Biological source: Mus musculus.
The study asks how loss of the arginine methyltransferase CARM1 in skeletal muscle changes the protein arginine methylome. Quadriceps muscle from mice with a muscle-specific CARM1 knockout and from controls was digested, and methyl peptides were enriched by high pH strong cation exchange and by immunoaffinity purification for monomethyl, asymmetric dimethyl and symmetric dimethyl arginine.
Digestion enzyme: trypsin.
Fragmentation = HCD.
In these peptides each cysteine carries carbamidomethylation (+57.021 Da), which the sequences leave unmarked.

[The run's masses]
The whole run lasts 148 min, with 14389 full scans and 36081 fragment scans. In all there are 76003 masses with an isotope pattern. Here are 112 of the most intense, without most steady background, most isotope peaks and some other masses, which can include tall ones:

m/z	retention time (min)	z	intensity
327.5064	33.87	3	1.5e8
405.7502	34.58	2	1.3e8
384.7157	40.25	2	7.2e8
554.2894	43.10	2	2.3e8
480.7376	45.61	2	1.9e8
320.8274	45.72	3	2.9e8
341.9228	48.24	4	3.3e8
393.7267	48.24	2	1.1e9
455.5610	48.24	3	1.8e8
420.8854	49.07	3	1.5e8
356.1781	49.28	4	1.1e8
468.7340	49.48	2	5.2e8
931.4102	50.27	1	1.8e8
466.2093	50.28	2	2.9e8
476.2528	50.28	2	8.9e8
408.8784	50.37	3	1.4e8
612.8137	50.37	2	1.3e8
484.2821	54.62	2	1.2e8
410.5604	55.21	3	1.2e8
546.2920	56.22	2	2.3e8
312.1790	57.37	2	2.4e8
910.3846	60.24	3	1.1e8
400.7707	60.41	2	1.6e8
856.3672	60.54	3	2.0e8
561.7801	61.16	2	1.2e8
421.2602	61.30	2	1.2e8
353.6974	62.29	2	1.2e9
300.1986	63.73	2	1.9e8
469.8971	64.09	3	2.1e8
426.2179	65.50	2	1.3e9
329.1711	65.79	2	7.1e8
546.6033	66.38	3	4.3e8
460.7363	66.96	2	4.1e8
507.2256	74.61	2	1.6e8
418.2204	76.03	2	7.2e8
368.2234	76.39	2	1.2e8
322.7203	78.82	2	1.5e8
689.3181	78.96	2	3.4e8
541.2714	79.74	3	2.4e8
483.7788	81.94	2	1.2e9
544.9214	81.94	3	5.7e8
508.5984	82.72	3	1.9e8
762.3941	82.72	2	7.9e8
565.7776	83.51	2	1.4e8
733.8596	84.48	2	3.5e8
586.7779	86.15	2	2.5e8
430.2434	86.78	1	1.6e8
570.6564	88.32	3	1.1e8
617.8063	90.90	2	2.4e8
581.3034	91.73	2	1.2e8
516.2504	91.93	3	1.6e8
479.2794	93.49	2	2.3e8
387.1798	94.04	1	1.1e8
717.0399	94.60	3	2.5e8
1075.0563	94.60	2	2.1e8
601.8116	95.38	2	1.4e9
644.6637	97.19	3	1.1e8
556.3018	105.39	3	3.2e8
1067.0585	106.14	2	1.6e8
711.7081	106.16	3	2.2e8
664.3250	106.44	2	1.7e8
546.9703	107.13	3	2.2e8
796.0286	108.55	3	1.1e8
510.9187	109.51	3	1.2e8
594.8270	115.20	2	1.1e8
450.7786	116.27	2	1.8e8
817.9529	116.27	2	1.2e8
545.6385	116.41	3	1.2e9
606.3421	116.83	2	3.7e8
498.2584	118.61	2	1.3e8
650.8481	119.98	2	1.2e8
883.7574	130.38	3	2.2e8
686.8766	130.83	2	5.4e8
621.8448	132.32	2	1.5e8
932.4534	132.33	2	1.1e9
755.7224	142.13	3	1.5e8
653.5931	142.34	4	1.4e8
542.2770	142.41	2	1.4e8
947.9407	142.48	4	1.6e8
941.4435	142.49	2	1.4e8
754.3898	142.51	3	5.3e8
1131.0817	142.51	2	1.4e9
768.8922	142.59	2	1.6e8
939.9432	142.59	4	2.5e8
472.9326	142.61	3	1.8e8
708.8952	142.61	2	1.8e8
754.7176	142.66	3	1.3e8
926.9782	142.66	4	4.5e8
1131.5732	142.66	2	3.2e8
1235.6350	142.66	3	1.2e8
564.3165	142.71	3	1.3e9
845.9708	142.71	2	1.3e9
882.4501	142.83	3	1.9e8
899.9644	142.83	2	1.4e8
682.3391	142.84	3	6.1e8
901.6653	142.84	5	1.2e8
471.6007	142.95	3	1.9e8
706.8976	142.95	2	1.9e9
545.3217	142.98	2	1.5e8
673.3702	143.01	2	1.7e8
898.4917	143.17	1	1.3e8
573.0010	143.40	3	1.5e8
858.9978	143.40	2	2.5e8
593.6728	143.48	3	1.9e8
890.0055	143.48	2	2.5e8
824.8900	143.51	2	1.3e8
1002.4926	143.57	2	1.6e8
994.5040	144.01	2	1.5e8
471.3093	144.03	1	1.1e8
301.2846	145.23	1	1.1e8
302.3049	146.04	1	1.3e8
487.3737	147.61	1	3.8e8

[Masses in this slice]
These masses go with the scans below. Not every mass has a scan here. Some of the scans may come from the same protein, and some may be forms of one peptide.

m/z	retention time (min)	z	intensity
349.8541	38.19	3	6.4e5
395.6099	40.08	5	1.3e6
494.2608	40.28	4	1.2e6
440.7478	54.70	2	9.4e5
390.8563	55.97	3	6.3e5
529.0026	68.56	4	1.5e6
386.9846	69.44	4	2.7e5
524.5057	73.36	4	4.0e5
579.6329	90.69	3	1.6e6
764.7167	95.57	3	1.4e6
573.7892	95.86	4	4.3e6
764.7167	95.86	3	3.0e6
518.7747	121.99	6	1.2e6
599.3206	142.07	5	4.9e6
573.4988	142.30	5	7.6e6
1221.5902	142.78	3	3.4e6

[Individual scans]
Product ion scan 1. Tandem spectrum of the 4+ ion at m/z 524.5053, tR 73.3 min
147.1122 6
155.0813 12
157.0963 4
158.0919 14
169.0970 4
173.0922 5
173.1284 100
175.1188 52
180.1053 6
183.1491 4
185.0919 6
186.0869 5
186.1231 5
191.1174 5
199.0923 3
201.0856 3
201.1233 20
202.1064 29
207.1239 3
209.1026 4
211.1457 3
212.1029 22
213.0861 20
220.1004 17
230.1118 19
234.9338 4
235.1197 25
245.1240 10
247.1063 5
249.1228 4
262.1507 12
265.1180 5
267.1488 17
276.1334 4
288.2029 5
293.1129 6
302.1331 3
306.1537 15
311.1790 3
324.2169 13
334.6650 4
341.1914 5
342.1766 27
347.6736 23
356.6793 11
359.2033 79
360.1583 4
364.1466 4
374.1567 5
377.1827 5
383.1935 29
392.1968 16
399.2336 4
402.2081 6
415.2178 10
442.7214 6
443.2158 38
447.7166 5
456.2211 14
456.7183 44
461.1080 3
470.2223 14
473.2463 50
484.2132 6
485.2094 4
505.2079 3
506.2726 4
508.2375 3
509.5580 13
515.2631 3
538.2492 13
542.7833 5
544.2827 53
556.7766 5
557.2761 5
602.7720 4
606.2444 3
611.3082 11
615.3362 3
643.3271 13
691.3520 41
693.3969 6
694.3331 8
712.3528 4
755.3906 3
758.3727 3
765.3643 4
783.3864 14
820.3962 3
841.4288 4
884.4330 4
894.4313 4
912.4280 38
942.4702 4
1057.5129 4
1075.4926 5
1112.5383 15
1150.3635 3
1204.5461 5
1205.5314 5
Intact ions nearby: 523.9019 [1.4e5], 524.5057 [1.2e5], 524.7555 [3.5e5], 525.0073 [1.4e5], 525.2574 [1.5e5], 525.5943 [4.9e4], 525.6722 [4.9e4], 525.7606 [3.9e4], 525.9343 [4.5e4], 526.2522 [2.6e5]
Likeliest peptide: TVPHAHPATAEYEFANPSR (firm)
From: Heat shock protein beta-2 (Hspb2, Q99PR8)
Fragment matches: 173.1284 -> a2+, 359.2033 -> y3+, 544.2827 -> y5+, 175.1188 -> y1+, 473.2463 -> y4+, 691.3520 -> y6+, 443.2158 -> int(PHAH), 342.1766 -> y3-NH3+, 235.1197 -> int(PH), 212.1029 -> int(NP), 201.1233 -> b2+, 1112.5383 -> b11+, 306.1537 -> int(PHA), 158.0919 -> y1-NH3+, 456.2211 -> y4-NH3+, 470.2223 -> int(PATAE), 643.3271 -> b6+, 155.0813 -> int(AT-H2O), 262.1507 -> y2+, 611.3082 -> int(PHAHPA), 245.1240 -> y2-NH3+, 293.1129 -> int(EY), 185.0919 -> int(PS), 180.1053 -> y3++, 173.0922 -> int(AT), 557.2761 -> b11++ 13C, 556.7766 -> b11++, 341.1914 -> y3-H2O+, 265.1180 -> int(EY-CO), 186.0869 -> int(AN), 157.0963 -> int(PS-CO), 506.2726 -> b5+, 169.0970 -> int(PA), 209.1026 -> int(HA), 820.3962 -> y7+, 615.3362 -> a6+, 207.1239 -> int(PH-CO), 201.0856 -> int(AE), 302.1331 -> int(TAE)

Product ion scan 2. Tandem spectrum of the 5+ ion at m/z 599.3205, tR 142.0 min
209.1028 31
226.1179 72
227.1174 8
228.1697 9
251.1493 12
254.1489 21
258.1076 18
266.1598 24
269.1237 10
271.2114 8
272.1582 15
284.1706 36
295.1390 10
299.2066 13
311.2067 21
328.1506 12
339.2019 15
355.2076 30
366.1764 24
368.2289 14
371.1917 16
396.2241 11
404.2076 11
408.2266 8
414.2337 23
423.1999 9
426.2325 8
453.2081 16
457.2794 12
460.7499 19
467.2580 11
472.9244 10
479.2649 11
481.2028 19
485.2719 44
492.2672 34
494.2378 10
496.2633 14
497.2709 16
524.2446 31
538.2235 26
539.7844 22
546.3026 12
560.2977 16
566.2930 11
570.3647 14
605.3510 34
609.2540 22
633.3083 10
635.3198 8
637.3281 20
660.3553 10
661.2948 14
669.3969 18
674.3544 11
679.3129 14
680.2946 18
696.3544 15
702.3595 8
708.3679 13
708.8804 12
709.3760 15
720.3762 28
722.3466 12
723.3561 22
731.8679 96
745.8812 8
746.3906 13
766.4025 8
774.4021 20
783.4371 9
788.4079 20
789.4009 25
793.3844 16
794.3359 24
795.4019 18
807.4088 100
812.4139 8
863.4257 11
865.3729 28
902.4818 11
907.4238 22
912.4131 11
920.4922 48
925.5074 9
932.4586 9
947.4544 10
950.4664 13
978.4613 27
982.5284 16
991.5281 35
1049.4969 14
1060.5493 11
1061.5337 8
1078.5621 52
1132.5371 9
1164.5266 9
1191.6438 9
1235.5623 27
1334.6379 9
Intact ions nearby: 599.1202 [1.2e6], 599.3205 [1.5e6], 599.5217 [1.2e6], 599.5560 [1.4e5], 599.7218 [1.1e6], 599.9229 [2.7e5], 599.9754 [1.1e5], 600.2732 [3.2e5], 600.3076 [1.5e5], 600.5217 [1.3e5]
Likeliest peptide: none found

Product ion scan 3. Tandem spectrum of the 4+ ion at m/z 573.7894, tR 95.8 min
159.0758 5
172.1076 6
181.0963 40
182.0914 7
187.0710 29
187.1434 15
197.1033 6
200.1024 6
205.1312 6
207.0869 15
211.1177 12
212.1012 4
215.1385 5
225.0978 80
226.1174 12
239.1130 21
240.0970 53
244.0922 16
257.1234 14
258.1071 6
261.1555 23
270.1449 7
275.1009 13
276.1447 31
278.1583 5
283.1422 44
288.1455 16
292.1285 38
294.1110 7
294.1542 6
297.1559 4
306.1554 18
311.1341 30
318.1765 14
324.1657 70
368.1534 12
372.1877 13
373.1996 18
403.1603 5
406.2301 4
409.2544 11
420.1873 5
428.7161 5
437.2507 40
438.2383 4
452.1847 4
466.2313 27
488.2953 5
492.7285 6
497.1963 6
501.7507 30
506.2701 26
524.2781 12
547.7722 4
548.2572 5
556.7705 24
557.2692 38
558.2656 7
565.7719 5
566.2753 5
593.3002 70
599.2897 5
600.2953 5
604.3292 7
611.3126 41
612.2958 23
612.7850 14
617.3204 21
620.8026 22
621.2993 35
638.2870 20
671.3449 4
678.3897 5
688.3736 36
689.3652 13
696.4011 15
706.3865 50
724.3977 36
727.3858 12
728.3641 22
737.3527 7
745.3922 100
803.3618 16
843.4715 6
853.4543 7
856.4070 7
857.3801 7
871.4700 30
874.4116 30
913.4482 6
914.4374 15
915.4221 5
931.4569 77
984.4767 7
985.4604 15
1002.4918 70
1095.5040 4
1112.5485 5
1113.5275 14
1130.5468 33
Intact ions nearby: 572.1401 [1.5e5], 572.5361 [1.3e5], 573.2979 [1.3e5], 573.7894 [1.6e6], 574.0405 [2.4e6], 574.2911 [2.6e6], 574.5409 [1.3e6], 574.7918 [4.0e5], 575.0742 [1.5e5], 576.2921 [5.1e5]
Likeliest peptide: HSVISSLFYQQAGEGAER(me)GNK (good)
From: Obscurin (Obscn, A2AAJ9)
Fragment matches: 745.3922 -> y7+, 225.0978 -> b2+, 931.4569 -> y9+, 593.3002 -> b6-H2O+, 324.1657 -> b3+, 1002.4918 -> y10+, 240.0970 -> int(AGE-H2O), 706.3865 -> b7-H2O+, 611.3126 -> b6+, 437.2507 -> b4+, 292.1285 -> int(YQ), 557.2692 -> y11-NH3++, 688.3736 -> y6+, 724.3977 -> b7+, 621.2993 -> y12-NH3++, 1130.5468 -> y11+, 501.7507 -> y10++, 871.4700 -> b8+, 187.0710 -> int(GE), 466.2313 -> y9++, 506.2701 -> b5-H2O+, 556.7705 -> y11-H2O++, 261.1555 -> y2+, 620.8026 -> y12-H2O++, 728.3641 -> y7-NH3+, 373.1996 -> y7++, 244.0922 -> int(GEG), 207.0869 -> b2-H2O+, 696.4011 -> a7+, 985.4604 -> y10-NH3+, 914.4374 -> y9-NH3+, 318.1765 -> y3+, 1113.5275 -> y11-NH3+, 257.1234 -> int(QQ), 524.2781 -> b5+, 727.3858 -> y7-H2O+, 409.2544 -> a4+, 984.4767 -> y10-H2O+, 853.4543 -> b8-H2O+, 172.1076 -> int(QA-CO), 197.1033 -> a2+, 258.1071 -> int(AGE), 913.4482 -> y9-H2O+, 843.4715 -> a8+, 200.1024 -> int(QA), 159.0758 -> int(GE-CO), 488.2953 -> y4+, 428.7161 -> y8-H2O++, 420.1873 -> int(YQQ), 1112.5485 -> y11-H2O+, 671.3449 -> y6-NH3+, 297.1559 -> b6-H2O++

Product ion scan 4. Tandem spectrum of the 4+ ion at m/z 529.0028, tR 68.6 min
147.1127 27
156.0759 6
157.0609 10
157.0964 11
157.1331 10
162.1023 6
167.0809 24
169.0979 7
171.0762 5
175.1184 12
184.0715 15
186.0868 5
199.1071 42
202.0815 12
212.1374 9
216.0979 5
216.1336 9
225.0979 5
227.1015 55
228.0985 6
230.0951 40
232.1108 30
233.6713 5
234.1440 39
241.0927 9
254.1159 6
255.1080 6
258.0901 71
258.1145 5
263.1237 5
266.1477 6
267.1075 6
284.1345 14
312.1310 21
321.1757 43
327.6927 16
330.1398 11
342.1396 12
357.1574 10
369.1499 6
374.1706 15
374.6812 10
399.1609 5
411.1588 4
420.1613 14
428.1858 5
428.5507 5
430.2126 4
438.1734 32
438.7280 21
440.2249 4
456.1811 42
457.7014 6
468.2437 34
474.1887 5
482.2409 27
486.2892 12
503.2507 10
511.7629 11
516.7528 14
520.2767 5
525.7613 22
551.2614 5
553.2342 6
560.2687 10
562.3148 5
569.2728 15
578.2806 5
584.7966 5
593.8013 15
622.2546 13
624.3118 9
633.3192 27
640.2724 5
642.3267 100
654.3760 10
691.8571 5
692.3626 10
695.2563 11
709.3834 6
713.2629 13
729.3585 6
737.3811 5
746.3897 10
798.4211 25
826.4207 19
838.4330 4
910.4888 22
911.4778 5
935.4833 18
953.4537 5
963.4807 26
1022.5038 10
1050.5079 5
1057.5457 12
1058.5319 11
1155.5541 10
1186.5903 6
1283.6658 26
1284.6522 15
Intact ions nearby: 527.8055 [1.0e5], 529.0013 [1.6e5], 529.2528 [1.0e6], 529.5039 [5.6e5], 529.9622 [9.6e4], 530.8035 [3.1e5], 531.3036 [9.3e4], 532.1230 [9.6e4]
Likeliest peptide: GGSGAGSPCVPEFPR(me)GGAHSSK (fair)
From: Immunoglobulin-like and fibronectin type III domain-containing protein 1 (Igfn1, Q3KNY0), if the peptide is right
Fragment matches: 642.3267 -> y12++, 321.1757 -> y3+, 456.1811 -> b7-H2O+, 234.1440 -> y2+, 147.1127 -> y1+, 633.3192 -> y12-H2O++, 1283.6658 -> y12+, 910.4888 -> y9+, 312.1310 -> b5-H2O+, 593.8013 -> y11++, 569.2728 -> y6-NH3+, 374.1706 -> int(PEF), 184.0715 -> b3-H2O+, 713.2629 -> b9-H2O+, 202.0815 -> b3+, 1057.5457 -> y10+, 330.1398 -> b5+, 357.1574 -> int(PCV), 216.1336 -> y2-H2O+, 241.0927 -> b4-H2O+, 1186.5903 -> y11+, 553.2342 -> b8-H2O+, 369.1499 -> b6-H2O+, 520.2767 -> y10-H2O++, 584.7966 -> y11-H2O++, 691.8571 -> y13++, 474.1887 -> b7+, 216.0979 -> int(SGA), 186.0868 -> int(GAG), 428.5507 -> y12+++, 440.2249 -> y4-H2O+

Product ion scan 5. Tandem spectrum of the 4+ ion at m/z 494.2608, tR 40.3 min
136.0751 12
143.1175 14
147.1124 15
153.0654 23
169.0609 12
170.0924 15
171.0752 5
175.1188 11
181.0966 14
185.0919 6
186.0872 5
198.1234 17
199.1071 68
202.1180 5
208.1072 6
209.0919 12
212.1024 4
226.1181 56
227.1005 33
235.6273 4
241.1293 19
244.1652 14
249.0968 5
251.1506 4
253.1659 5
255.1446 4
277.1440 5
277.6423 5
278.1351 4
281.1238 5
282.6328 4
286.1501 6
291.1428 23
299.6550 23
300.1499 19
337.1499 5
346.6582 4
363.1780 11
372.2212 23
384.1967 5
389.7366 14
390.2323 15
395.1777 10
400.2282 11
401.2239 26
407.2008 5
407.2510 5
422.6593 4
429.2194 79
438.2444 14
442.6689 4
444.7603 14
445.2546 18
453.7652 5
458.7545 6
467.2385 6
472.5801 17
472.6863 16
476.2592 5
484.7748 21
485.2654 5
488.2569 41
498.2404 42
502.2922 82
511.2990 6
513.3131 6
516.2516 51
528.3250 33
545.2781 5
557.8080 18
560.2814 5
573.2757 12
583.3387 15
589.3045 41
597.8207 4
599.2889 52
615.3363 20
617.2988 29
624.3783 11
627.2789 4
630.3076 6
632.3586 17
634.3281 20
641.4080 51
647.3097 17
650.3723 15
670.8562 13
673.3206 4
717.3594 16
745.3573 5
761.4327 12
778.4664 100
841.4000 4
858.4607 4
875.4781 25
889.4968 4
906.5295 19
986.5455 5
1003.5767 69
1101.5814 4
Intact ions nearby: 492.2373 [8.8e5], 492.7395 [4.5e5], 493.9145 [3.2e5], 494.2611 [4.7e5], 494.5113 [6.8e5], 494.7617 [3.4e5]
Likeliest peptide: SR(me)GGGSTQPEPQHLRPQK (good)
From: Kinesin-like protein KIF1C (Kif1c, O35071)
Fragment matches: 778.4664 -> y6+, 502.2922 -> y8++, 429.2194 -> b5+, 1003.5767 -> y8+, 199.1071 -> int(PE-CO), 226.1181 -> int(QP), 599.2889 -> b7-H2O+, 641.4080 -> y5+, 516.2516 -> b6+, 498.2404 -> b6-H2O+, 589.3045 -> a7+, 488.2569 -> a6+, 528.3250 -> y4+, 227.1005 -> int(PE), 617.2988 -> b7+, 401.2239 -> a5+, 372.2212 -> y3+, 615.3363 -> y10++, 241.1293 -> b2-NH3+, 300.1499 -> b7-H2O++, 906.5295 -> y7+, 557.8080 -> y9-H2O++, 445.2546 -> y7-NH3++, 198.1234 -> int(QP-CO), 632.3586 -> int(PQHLR), 717.3594 -> a8+, 147.1124 -> y1+, 389.7366 -> y6++, 670.8562 -> y11-NH3++, 209.0919 -> int(PE-H2O), 761.4327 -> y6-NH3+, 363.1780 -> int(PQH), 624.3783 -> y5-NH3+, 511.2990 -> y4-NH3+, 986.5455 -> y8-NH3+, 745.3573 -> b8+, 407.2510 -> int(HLR), 476.2592 -> int(PQHL), 453.7652 -> y7++, 889.4968 -> y7-NH3+, 251.1506 -> int(HL)

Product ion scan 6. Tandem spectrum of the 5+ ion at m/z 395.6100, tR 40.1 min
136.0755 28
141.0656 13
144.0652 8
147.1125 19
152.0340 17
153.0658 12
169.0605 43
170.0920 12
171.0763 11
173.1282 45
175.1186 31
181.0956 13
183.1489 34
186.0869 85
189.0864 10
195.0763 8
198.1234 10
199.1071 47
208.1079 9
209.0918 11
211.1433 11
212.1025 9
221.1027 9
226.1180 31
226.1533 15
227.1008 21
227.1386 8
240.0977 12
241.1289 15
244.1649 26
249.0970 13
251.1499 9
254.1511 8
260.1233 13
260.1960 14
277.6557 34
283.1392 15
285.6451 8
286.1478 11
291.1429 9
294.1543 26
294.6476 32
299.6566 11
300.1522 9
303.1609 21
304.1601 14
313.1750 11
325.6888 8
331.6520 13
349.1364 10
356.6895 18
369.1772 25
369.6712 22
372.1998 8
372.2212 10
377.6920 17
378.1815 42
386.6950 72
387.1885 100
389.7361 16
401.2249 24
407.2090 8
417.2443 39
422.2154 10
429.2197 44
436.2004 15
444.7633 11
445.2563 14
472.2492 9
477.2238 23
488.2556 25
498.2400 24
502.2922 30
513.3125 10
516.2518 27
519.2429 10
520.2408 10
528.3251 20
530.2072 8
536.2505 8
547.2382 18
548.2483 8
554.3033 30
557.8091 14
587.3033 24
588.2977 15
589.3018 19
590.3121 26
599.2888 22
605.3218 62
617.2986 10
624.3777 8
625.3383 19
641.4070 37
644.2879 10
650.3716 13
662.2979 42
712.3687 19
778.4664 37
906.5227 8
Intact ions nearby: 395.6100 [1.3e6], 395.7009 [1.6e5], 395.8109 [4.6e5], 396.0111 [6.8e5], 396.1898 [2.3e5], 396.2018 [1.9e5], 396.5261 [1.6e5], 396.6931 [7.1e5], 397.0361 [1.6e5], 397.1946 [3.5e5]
The same neutral mass as scan 5, in a different charge state and at about the same time. Recurring here: that scan's y1+, y3+, y4+, y5+, y6+, y6++, y7+ and y8++.
Likeliest peptide: SR(me)GGGSTQPEPQHLRPQK (good)
From: Kinesin-like protein KIF1C (Kif1c, O35071)
Fragment matches: 429.2197 -> b5+, 641.4070 -> y5+, 778.4664 -> y6+, 502.2922 -> y8++, 516.2518 -> b6+, 488.2556 -> a6+, 498.2400 -> b6-H2O+, 401.2249 -> a5+, 477.2238 -> b10-H2O++, 599.2888 -> b7-H2O+, 528.3251 -> y4+, 147.1125 -> y1+, 589.3018 -> a7+, 389.7361 -> y6++, 241.1289 -> b2-NH3+, 445.2563 -> y7-NH3++, 557.8091 -> y9-H2O++, 617.2986 -> b7+, 372.2212 -> y3+, 372.1998 -> b4+, 624.3777 -> y5-NH3+, 906.5227 -> y7+

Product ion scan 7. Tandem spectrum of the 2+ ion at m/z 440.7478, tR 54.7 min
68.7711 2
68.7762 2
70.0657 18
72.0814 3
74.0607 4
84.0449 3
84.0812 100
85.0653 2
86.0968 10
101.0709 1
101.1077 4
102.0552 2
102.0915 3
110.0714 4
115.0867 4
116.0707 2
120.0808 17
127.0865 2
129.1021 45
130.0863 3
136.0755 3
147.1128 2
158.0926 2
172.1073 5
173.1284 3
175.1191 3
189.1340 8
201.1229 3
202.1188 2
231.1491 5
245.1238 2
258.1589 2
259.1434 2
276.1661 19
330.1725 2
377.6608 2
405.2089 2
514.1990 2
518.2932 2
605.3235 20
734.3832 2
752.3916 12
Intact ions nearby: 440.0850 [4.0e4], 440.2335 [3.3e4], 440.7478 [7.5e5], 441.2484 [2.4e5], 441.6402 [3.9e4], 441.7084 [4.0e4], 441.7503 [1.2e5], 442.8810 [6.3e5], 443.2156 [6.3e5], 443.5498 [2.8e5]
Likeliest peptide: KFSLE(me)SR (tentative); KFSLESR(me) (speculative)
From: Obscurin (Obscn, A2AAJ9)
Fragment matches (top candidate): 84.0812 -> imm K-NH3, 605.3235 -> y5+, 120.0808 -> imm F, 752.3916 -> y6+, 86.0968 -> imm L/I, 101.1077 -> a1+, 175.1191 -> y1+, 158.0926 -> y1-NH3+, 405.2089 -> y3+, 259.1434 -> b2-NH3+, 518.2932 -> y4+, 258.1589 -> b2-H2O+, 734.3832 -> y6-H2O+, 245.1238 -> y2-NH3+

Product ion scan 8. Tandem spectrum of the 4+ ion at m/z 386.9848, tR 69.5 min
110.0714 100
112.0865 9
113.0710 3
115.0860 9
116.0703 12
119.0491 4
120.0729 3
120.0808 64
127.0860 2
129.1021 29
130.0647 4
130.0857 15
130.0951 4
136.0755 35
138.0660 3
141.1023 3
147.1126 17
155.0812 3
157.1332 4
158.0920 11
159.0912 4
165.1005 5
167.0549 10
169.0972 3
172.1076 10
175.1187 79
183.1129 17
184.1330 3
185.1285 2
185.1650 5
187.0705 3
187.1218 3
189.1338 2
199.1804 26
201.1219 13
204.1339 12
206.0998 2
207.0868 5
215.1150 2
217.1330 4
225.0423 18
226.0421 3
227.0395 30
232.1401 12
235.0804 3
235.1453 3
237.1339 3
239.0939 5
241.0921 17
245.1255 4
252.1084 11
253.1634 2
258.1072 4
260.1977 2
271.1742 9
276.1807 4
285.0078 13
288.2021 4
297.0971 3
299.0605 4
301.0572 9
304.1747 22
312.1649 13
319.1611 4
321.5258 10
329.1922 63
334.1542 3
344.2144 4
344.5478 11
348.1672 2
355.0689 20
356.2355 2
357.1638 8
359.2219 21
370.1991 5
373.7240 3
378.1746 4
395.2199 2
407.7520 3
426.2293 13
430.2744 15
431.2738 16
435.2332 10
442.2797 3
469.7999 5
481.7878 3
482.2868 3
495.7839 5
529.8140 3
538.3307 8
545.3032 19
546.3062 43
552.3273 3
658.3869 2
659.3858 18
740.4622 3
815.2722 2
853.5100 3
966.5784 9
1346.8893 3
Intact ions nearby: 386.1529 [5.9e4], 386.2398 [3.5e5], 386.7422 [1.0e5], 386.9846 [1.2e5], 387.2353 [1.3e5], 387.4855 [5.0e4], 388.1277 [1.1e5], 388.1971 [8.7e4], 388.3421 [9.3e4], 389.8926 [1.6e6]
Likeliest peptide: HNIRPKPFIIPGR (firm)
From: PDZ and LIM domain protein 3 (Pdlim3, A0A1B0GSX6)
Fragment matches: 110.0714 -> imm H, 175.1187 -> y1+, 120.0808 -> imm F, 329.1922 -> y3+, 312.1649 -> y3-NH3+, 232.1401 -> y2+, 158.0920 -> y1-NH3+, 252.1084 -> b2+, 112.0865 -> imm R-NH3, 538.3307 -> y5-NH3+, 495.7839 -> b8++, 165.1005 -> y3++, 442.2797 -> y4+, 373.7240 -> b6++, 235.0804 -> b2-NH3+, 552.3273 -> b9++, 215.1150 -> y2-NH3+, 348.1672 -> b3-NH3+

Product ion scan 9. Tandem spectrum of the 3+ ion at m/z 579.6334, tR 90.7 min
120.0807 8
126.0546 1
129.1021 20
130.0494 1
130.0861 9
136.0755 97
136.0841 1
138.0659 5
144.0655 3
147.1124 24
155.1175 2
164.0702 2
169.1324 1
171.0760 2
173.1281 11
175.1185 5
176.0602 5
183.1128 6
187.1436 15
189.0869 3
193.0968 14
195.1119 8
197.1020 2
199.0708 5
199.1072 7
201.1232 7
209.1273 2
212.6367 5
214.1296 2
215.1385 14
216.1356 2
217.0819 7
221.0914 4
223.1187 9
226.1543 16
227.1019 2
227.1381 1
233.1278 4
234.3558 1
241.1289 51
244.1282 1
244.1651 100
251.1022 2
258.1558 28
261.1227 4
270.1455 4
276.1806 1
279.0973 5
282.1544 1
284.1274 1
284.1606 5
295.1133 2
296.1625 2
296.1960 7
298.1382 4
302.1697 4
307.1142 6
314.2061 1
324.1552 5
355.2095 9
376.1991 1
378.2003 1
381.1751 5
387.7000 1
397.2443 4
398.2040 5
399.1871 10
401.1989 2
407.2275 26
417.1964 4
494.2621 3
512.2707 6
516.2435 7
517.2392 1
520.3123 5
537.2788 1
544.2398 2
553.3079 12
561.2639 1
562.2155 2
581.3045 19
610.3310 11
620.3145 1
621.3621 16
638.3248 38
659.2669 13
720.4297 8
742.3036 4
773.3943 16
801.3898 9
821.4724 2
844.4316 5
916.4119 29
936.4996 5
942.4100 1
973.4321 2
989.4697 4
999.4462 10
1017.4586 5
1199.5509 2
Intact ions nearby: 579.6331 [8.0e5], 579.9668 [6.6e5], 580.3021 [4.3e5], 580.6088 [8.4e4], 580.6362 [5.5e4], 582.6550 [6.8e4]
Likeliest peptide: TRPPEGYDTVTLYPK (firm)
From: PDZ and LIM domain protein 3 (Pdlim3, A0A1B0GSX6)
Fragment matches: 244.1651 -> y2+, 136.0755 -> imm Y, 241.1289 -> b2-NH3+, 638.3248 -> b6+, 916.4119 -> b8+, 258.1558 -> b2+, 407.2275 -> y3+, 147.1124 -> y1+, 129.1021 -> y1-H2O+, 581.3045 -> b5+, 773.3943 -> a7+, 226.1543 -> y2-H2O+, 621.3621 -> y5+, 187.1436 -> int(TL-CO), 193.0968 -> int(GY-CO), 215.1385 -> int(TL), 659.2669 -> int(PPEGYD), 553.3079 -> a5+, 173.1281 -> int(TV-CO), 610.3310 -> a6+, 999.4462 -> b9-H2O+, 801.3898 -> b7+, 355.2095 -> b3+, 130.0861 -> y1-NH3+, 720.4297 -> y6+, 195.1119 -> int(PP), 201.1232 -> int(TV), 296.1960 -> int(VTL-H2O), 199.1072 -> int(PE-CO), 217.0819 -> int(DT), 183.1128 -> int(TV-H2O), 279.0973 -> int(YD), 199.0708 -> int(DT-H2O), 1017.4586 -> b9+, 324.1552 -> int(PPE), 520.3123 -> y4+, 381.1751 -> int(PPEG), 284.1606 -> int(TVT-H2O), 936.4996 -> y8+, 302.1697 -> int(TVT), 233.1278 -> int(YP-CO), 417.1964 -> int(DTVT), 989.4697 -> a9+, 261.1227 -> int(YP), 221.0914 -> int(GY), 189.0869 -> int(DT-CO), 401.1989 -> b7++, 227.1019 -> int(PE), 562.2155 -> int(PEGYD), 544.2398 -> int(PPEGY), 1199.5509 -> b11-H2O+, 821.4724 -> y7+, 251.1022 -> int(YD-CO), 620.3145 -> b6-H2O+, 227.1381 -> y2-NH3+, 282.1544 -> b5-H2O++, 378.2003 -> int(TLY), 314.2061 -> int(VTL)

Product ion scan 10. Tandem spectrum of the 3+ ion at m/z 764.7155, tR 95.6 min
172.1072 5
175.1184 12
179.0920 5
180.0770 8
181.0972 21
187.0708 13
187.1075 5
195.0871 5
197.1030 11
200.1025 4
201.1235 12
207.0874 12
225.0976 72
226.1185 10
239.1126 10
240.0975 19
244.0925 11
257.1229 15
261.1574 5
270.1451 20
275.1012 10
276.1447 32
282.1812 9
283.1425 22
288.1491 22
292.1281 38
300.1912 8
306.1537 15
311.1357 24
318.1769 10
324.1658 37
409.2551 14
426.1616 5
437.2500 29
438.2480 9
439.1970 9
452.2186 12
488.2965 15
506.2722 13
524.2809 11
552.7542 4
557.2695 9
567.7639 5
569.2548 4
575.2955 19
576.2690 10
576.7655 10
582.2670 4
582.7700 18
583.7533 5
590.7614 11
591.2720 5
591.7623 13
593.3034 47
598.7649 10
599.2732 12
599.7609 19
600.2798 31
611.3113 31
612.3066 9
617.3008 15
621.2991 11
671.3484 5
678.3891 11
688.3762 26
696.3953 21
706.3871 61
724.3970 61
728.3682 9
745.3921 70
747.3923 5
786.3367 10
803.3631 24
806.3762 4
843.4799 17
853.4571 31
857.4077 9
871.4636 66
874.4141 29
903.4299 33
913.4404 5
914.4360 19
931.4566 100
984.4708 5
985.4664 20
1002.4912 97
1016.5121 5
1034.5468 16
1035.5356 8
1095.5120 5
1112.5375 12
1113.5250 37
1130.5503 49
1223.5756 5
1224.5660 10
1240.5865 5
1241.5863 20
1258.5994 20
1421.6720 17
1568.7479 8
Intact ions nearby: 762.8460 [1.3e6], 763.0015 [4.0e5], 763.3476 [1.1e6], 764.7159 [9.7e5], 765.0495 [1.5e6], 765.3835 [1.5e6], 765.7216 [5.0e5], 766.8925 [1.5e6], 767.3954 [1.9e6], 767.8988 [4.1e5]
Same neutral mass as scan 3, at another charge and at about the same time. The peaks in common include that scan's y2+, y3+, y4+, y6+, y7+, y9+, y10+ and y11+.
Likeliest peptide: HSVISSLFYQQAGEGAER(me)GNK (good)
From: Obscurin (Obscn, A2AAJ9)
Fragment matches: 931.4566 -> y9+, 1002.4912 -> y10+, 225.0976 -> b2+, 745.3921 -> y7+, 871.4636 -> b8+, 706.3871 -> b7-H2O+, 724.3970 -> b7+, 1130.5503 -> y11+, 593.3034 -> b6-H2O+, 292.1281 -> int(YQ), 324.1658 -> b3+, 1113.5250 -> y11-NH3+, 611.3113 -> b6+, 853.4571 -> b8-H2O+, 437.2500 -> b4+, 688.3762 -> y6+, 311.1357 -> int(FY), 283.1425 -> int(FY-CO), 1258.5994 -> y12+, 1241.5863 -> y12-NH3+, 985.4664 -> y10-NH3+, 914.4360 -> y9-NH3+, 1421.6720 -> y13+, 306.1537 -> b3-H2O+, 488.2965 -> y4+, 257.1229 -> int(QQ), 409.2551 -> a4+, 506.2722 -> b5-H2O+, 187.0708 -> int(GE), 1112.5375 -> y11-H2O+, 207.0874 -> b2-H2O+, 201.1235 -> int(IS), 197.1030 -> a2+, 524.2809 -> b5+, 244.0925 -> int(GEG), 621.2991 -> y12-NH3++, 318.1769 -> y3+, 857.4077 -> y8-NH3+, 728.3682 -> y7-NH3+, 557.2695 -> y11-NH3++, 439.1970 -> int(FYQ), 282.1812 -> int(SVI-H2O), 300.1912 -> int(SVI), 1568.7479 -> y14+, 913.4404 -> y9-H2O+, 187.1075 -> int(SV), 261.1574 -> y2+, 671.3484 -> y6-NH3+, 172.1072 -> int(QA-CO), 1240.5865 -> y12-H2O+, 200.1025 -> int(QA)

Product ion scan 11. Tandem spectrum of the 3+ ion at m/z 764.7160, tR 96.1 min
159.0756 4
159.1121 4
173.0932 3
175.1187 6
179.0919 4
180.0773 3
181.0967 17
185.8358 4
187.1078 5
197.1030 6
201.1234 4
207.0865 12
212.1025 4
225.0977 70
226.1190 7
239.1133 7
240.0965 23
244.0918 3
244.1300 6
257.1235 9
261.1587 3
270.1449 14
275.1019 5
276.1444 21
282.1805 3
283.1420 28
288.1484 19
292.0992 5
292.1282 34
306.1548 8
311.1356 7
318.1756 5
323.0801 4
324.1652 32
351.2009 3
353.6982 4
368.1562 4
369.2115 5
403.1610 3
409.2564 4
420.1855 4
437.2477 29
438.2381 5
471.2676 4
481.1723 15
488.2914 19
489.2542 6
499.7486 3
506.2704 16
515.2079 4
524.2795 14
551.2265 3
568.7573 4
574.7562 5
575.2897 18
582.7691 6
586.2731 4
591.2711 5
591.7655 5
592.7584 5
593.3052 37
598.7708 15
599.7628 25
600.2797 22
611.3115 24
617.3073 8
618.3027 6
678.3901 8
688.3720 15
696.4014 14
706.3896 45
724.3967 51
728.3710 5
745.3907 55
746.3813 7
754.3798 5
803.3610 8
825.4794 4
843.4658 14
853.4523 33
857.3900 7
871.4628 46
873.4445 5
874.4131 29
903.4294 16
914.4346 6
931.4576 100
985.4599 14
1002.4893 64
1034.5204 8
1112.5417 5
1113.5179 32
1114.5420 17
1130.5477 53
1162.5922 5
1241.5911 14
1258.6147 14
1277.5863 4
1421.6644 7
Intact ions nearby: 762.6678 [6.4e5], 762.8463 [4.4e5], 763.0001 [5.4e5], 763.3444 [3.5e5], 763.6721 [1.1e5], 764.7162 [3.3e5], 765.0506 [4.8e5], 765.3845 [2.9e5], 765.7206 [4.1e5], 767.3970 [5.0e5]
The same precursor as scan 10. Shared peaks include that scan's y4+, y6+, y7+, y9+, y10+, y11+, y12+ and y13+.
Likeliest peptide: HSVISSLFYQQAGEGAER(me)GNK (good)
From: Obscurin (Obscn, A2AAJ9)
Fragment matches: 931.4576 -> y9+, 225.0977 -> b2+, 1002.4893 -> y10+, 745.3907 -> y7+, 1130.5477 -> y11+, 724.3967 -> b7+, 871.4628 -> b8+, 706.3896 -> b7-H2O+, 593.3052 -> b6-H2O+, 292.1282 -> int(YQ), 853.4523 -> b8-H2O+, 1113.5179 -> y11-NH3+, 324.1652 -> b3+, 437.2477 -> b4+, 283.1420 -> int(FY-CO), 611.3115 -> b6+, 488.2914 -> y4+, 506.2704 -> b5-H2O+, 688.3720 -> y6+, 843.4658 -> a8+, 524.2795 -> b5+, 696.4014 -> a7+, 1241.5911 -> y12-NH3+, 985.4599 -> y10-NH3+, 1258.6147 -> y12+, 207.0865 -> b2-H2O+, 257.1235 -> int(QQ), 1034.5204 -> b9+, 306.1548 -> b3-H2O+, 311.1356 -> int(FY), 1421.6644 -> y13+, 244.1300 -> y2-NH3+, 197.1030 -> a2+, 914.4346 -> y9-NH3+, 187.1078 -> int(SV), 1112.5417 -> y11-H2O+, 1162.5922 -> b10+, 728.3710 -> y7-NH3+, 318.1756 -> y3+, 471.2676 -> y4-NH3+, 409.2564 -> a4+, 420.1855 -> int(YQQ), 353.6982 -> b7-H2O++, 201.1234 -> int(IS), 159.1121 -> int(SV-CO), 261.1587 -> y2+, 244.0918 -> int(GEG)

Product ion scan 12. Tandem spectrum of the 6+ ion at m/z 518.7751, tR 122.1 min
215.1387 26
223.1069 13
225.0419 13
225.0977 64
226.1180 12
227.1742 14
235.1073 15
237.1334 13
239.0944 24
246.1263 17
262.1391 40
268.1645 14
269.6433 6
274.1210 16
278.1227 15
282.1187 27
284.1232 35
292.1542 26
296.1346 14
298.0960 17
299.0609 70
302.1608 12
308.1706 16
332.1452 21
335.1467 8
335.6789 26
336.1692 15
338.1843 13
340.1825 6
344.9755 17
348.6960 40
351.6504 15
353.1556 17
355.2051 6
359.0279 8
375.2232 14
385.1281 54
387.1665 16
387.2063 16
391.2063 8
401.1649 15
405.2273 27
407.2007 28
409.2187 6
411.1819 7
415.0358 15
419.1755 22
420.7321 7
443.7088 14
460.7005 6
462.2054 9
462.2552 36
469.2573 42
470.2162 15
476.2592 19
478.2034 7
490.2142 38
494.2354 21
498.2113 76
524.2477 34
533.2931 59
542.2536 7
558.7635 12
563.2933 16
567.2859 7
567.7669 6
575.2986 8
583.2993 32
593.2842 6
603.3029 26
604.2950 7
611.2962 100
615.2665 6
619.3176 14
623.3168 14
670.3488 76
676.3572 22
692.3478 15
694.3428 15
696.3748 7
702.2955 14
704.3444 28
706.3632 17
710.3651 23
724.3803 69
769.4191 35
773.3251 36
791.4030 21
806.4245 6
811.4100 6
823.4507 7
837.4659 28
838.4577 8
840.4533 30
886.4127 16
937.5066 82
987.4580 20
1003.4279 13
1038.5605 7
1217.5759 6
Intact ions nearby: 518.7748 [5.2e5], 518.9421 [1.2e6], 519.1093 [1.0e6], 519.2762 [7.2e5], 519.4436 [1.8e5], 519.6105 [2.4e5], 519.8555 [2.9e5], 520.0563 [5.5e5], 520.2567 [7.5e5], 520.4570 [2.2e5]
Likeliest peptide: unassigned

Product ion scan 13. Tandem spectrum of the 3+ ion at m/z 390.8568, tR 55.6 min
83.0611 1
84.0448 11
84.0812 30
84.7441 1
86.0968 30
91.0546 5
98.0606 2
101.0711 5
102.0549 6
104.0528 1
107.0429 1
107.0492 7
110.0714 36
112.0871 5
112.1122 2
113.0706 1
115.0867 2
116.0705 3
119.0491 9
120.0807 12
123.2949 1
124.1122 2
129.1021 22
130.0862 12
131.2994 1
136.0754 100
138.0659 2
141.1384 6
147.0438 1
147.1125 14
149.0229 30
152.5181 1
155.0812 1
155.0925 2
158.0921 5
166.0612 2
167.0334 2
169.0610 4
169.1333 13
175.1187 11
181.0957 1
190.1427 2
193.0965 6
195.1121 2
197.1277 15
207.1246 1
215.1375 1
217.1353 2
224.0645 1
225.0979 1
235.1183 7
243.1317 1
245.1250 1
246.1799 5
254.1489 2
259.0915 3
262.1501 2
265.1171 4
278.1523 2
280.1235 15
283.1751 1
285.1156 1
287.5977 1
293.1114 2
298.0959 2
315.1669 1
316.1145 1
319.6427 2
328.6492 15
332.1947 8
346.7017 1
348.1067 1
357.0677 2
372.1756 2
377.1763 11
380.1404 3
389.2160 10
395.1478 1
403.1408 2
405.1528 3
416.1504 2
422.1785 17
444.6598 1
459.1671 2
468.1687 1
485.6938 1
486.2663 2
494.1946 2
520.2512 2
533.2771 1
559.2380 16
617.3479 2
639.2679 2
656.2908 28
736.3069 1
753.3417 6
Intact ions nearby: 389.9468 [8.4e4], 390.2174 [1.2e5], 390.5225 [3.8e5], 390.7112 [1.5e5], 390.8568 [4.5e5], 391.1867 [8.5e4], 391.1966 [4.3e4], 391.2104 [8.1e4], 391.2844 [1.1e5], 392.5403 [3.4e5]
Likeliest peptide: NRFPPCSHR (good)
From: BC048943 protein (Rd3l, B2RV38)
Fragment matches: 110.0714 -> imm H, 656.2908 -> y5+, 559.2380 -> y4+, 280.1235 -> y4++, 328.6492 -> y5++, 120.0807 -> imm F, 377.1763 -> y6++, 175.1187 -> y1+, 753.3417 -> y6+, 158.0921 -> y1-NH3+, 112.0871 -> imm R-NH3, 639.2679 -> y5-NH3+, 319.6427 -> y5-H2O++, 520.2512 -> y8-NH3++

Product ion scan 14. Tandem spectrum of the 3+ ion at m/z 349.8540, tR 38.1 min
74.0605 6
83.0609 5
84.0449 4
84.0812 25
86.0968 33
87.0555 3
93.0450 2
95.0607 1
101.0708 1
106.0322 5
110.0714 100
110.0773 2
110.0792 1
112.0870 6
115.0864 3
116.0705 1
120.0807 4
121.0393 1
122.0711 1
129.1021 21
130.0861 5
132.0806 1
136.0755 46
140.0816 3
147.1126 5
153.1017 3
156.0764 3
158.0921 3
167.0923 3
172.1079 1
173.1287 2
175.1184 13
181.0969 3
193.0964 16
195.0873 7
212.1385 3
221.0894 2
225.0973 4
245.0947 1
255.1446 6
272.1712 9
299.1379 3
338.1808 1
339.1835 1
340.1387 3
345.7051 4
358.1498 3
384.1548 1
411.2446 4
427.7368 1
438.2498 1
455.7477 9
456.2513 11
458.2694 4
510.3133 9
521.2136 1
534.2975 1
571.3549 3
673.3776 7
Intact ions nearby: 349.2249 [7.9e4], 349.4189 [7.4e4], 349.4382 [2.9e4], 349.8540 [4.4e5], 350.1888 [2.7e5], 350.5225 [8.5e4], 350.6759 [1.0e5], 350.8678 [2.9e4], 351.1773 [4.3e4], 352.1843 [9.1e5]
Likeliest peptide: HGYYVRPR (firm)
From: Heat shock protein beta-2 (Hspb2, Q99PR8)
Fragment matches: 110.0714 -> imm H, 136.0755 -> imm Y, 193.0964 -> int(GY-CO), 175.1184 -> y1+, 456.2513 -> y7++ 13C, 455.7477 -> y7++, 510.3133 -> y4-NH3+, 272.1712 -> y2+, 195.0873 -> b2+, 673.3776 -> y5-NH3+, 112.0870 -> imm R-NH3, 255.1446 -> y2-NH3+, 411.2446 -> y3-NH3+, 345.7051 -> y5++, 358.1498 -> b3+, 340.1387 -> b3-H2O+, 158.0921 -> y1-NH3+, 167.0923 -> a2+, 221.0894 -> int(GY), 521.2136 -> b4+, 384.1548 -> int(GYY)

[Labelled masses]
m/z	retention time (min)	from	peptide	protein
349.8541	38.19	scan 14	HGYYVRPR	Hspb2
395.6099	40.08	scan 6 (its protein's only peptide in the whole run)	SR(me)GGGSTQPEPQHLRPQK	Kif1c (rests on one peptide)
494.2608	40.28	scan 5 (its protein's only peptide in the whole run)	SR(me)GGGSTQPEPQHLRPQK	Kif1c (rests on one peptide)
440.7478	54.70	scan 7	KFSLE(me)SR (site uncertain)	Obscn
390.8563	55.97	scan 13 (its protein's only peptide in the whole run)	NRFPPCSHR	Rd3l (rests on one peptide)
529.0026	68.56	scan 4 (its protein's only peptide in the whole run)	GGSGAGSPCVPEFPR(me)GGAHSSK (uncertain)	Igfn1, if the peptide is right (rests on one peptide)
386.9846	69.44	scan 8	HNIRPKPFIIPGR	Pdlim3
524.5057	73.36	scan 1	TVPHAHPATAEYEFANPSR	Hspb2
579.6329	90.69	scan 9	TRPPEGYDTVTLYPK	Pdlim3
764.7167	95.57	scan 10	HSVISSLFYQQAGEGAER(me)GNK	Obscn
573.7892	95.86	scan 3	HSVISSLFYQQAGEGAER(me)GNK	Obscn
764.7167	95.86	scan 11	HSVISSLFYQQAGEGAER(me)GNK	Obscn
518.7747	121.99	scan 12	unlabelled	-
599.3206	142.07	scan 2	unlabelled	-
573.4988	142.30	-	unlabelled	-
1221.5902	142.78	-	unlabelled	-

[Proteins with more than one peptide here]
- Scans 1 and 14: 2 peptides of Heat shock protein beta-2 (Hspb2, Q99PR8). These scans cover residues 5-23 and 45-52 of its 182 residues.
- Scans 3, 7, 10 and 11: 2 peptides of Obscurin (Obscn, A2AAJ9). These scans cover residues 7814-7834 and 8106-8112 of its 8886 residues.
- Scans 8 and 9: 2 peptides of PDZ and LIM domain protein 3 (Pdlim3, A0A1B0GSX6). These scans cover residues 119-131 and 349-363 of its 364 residues.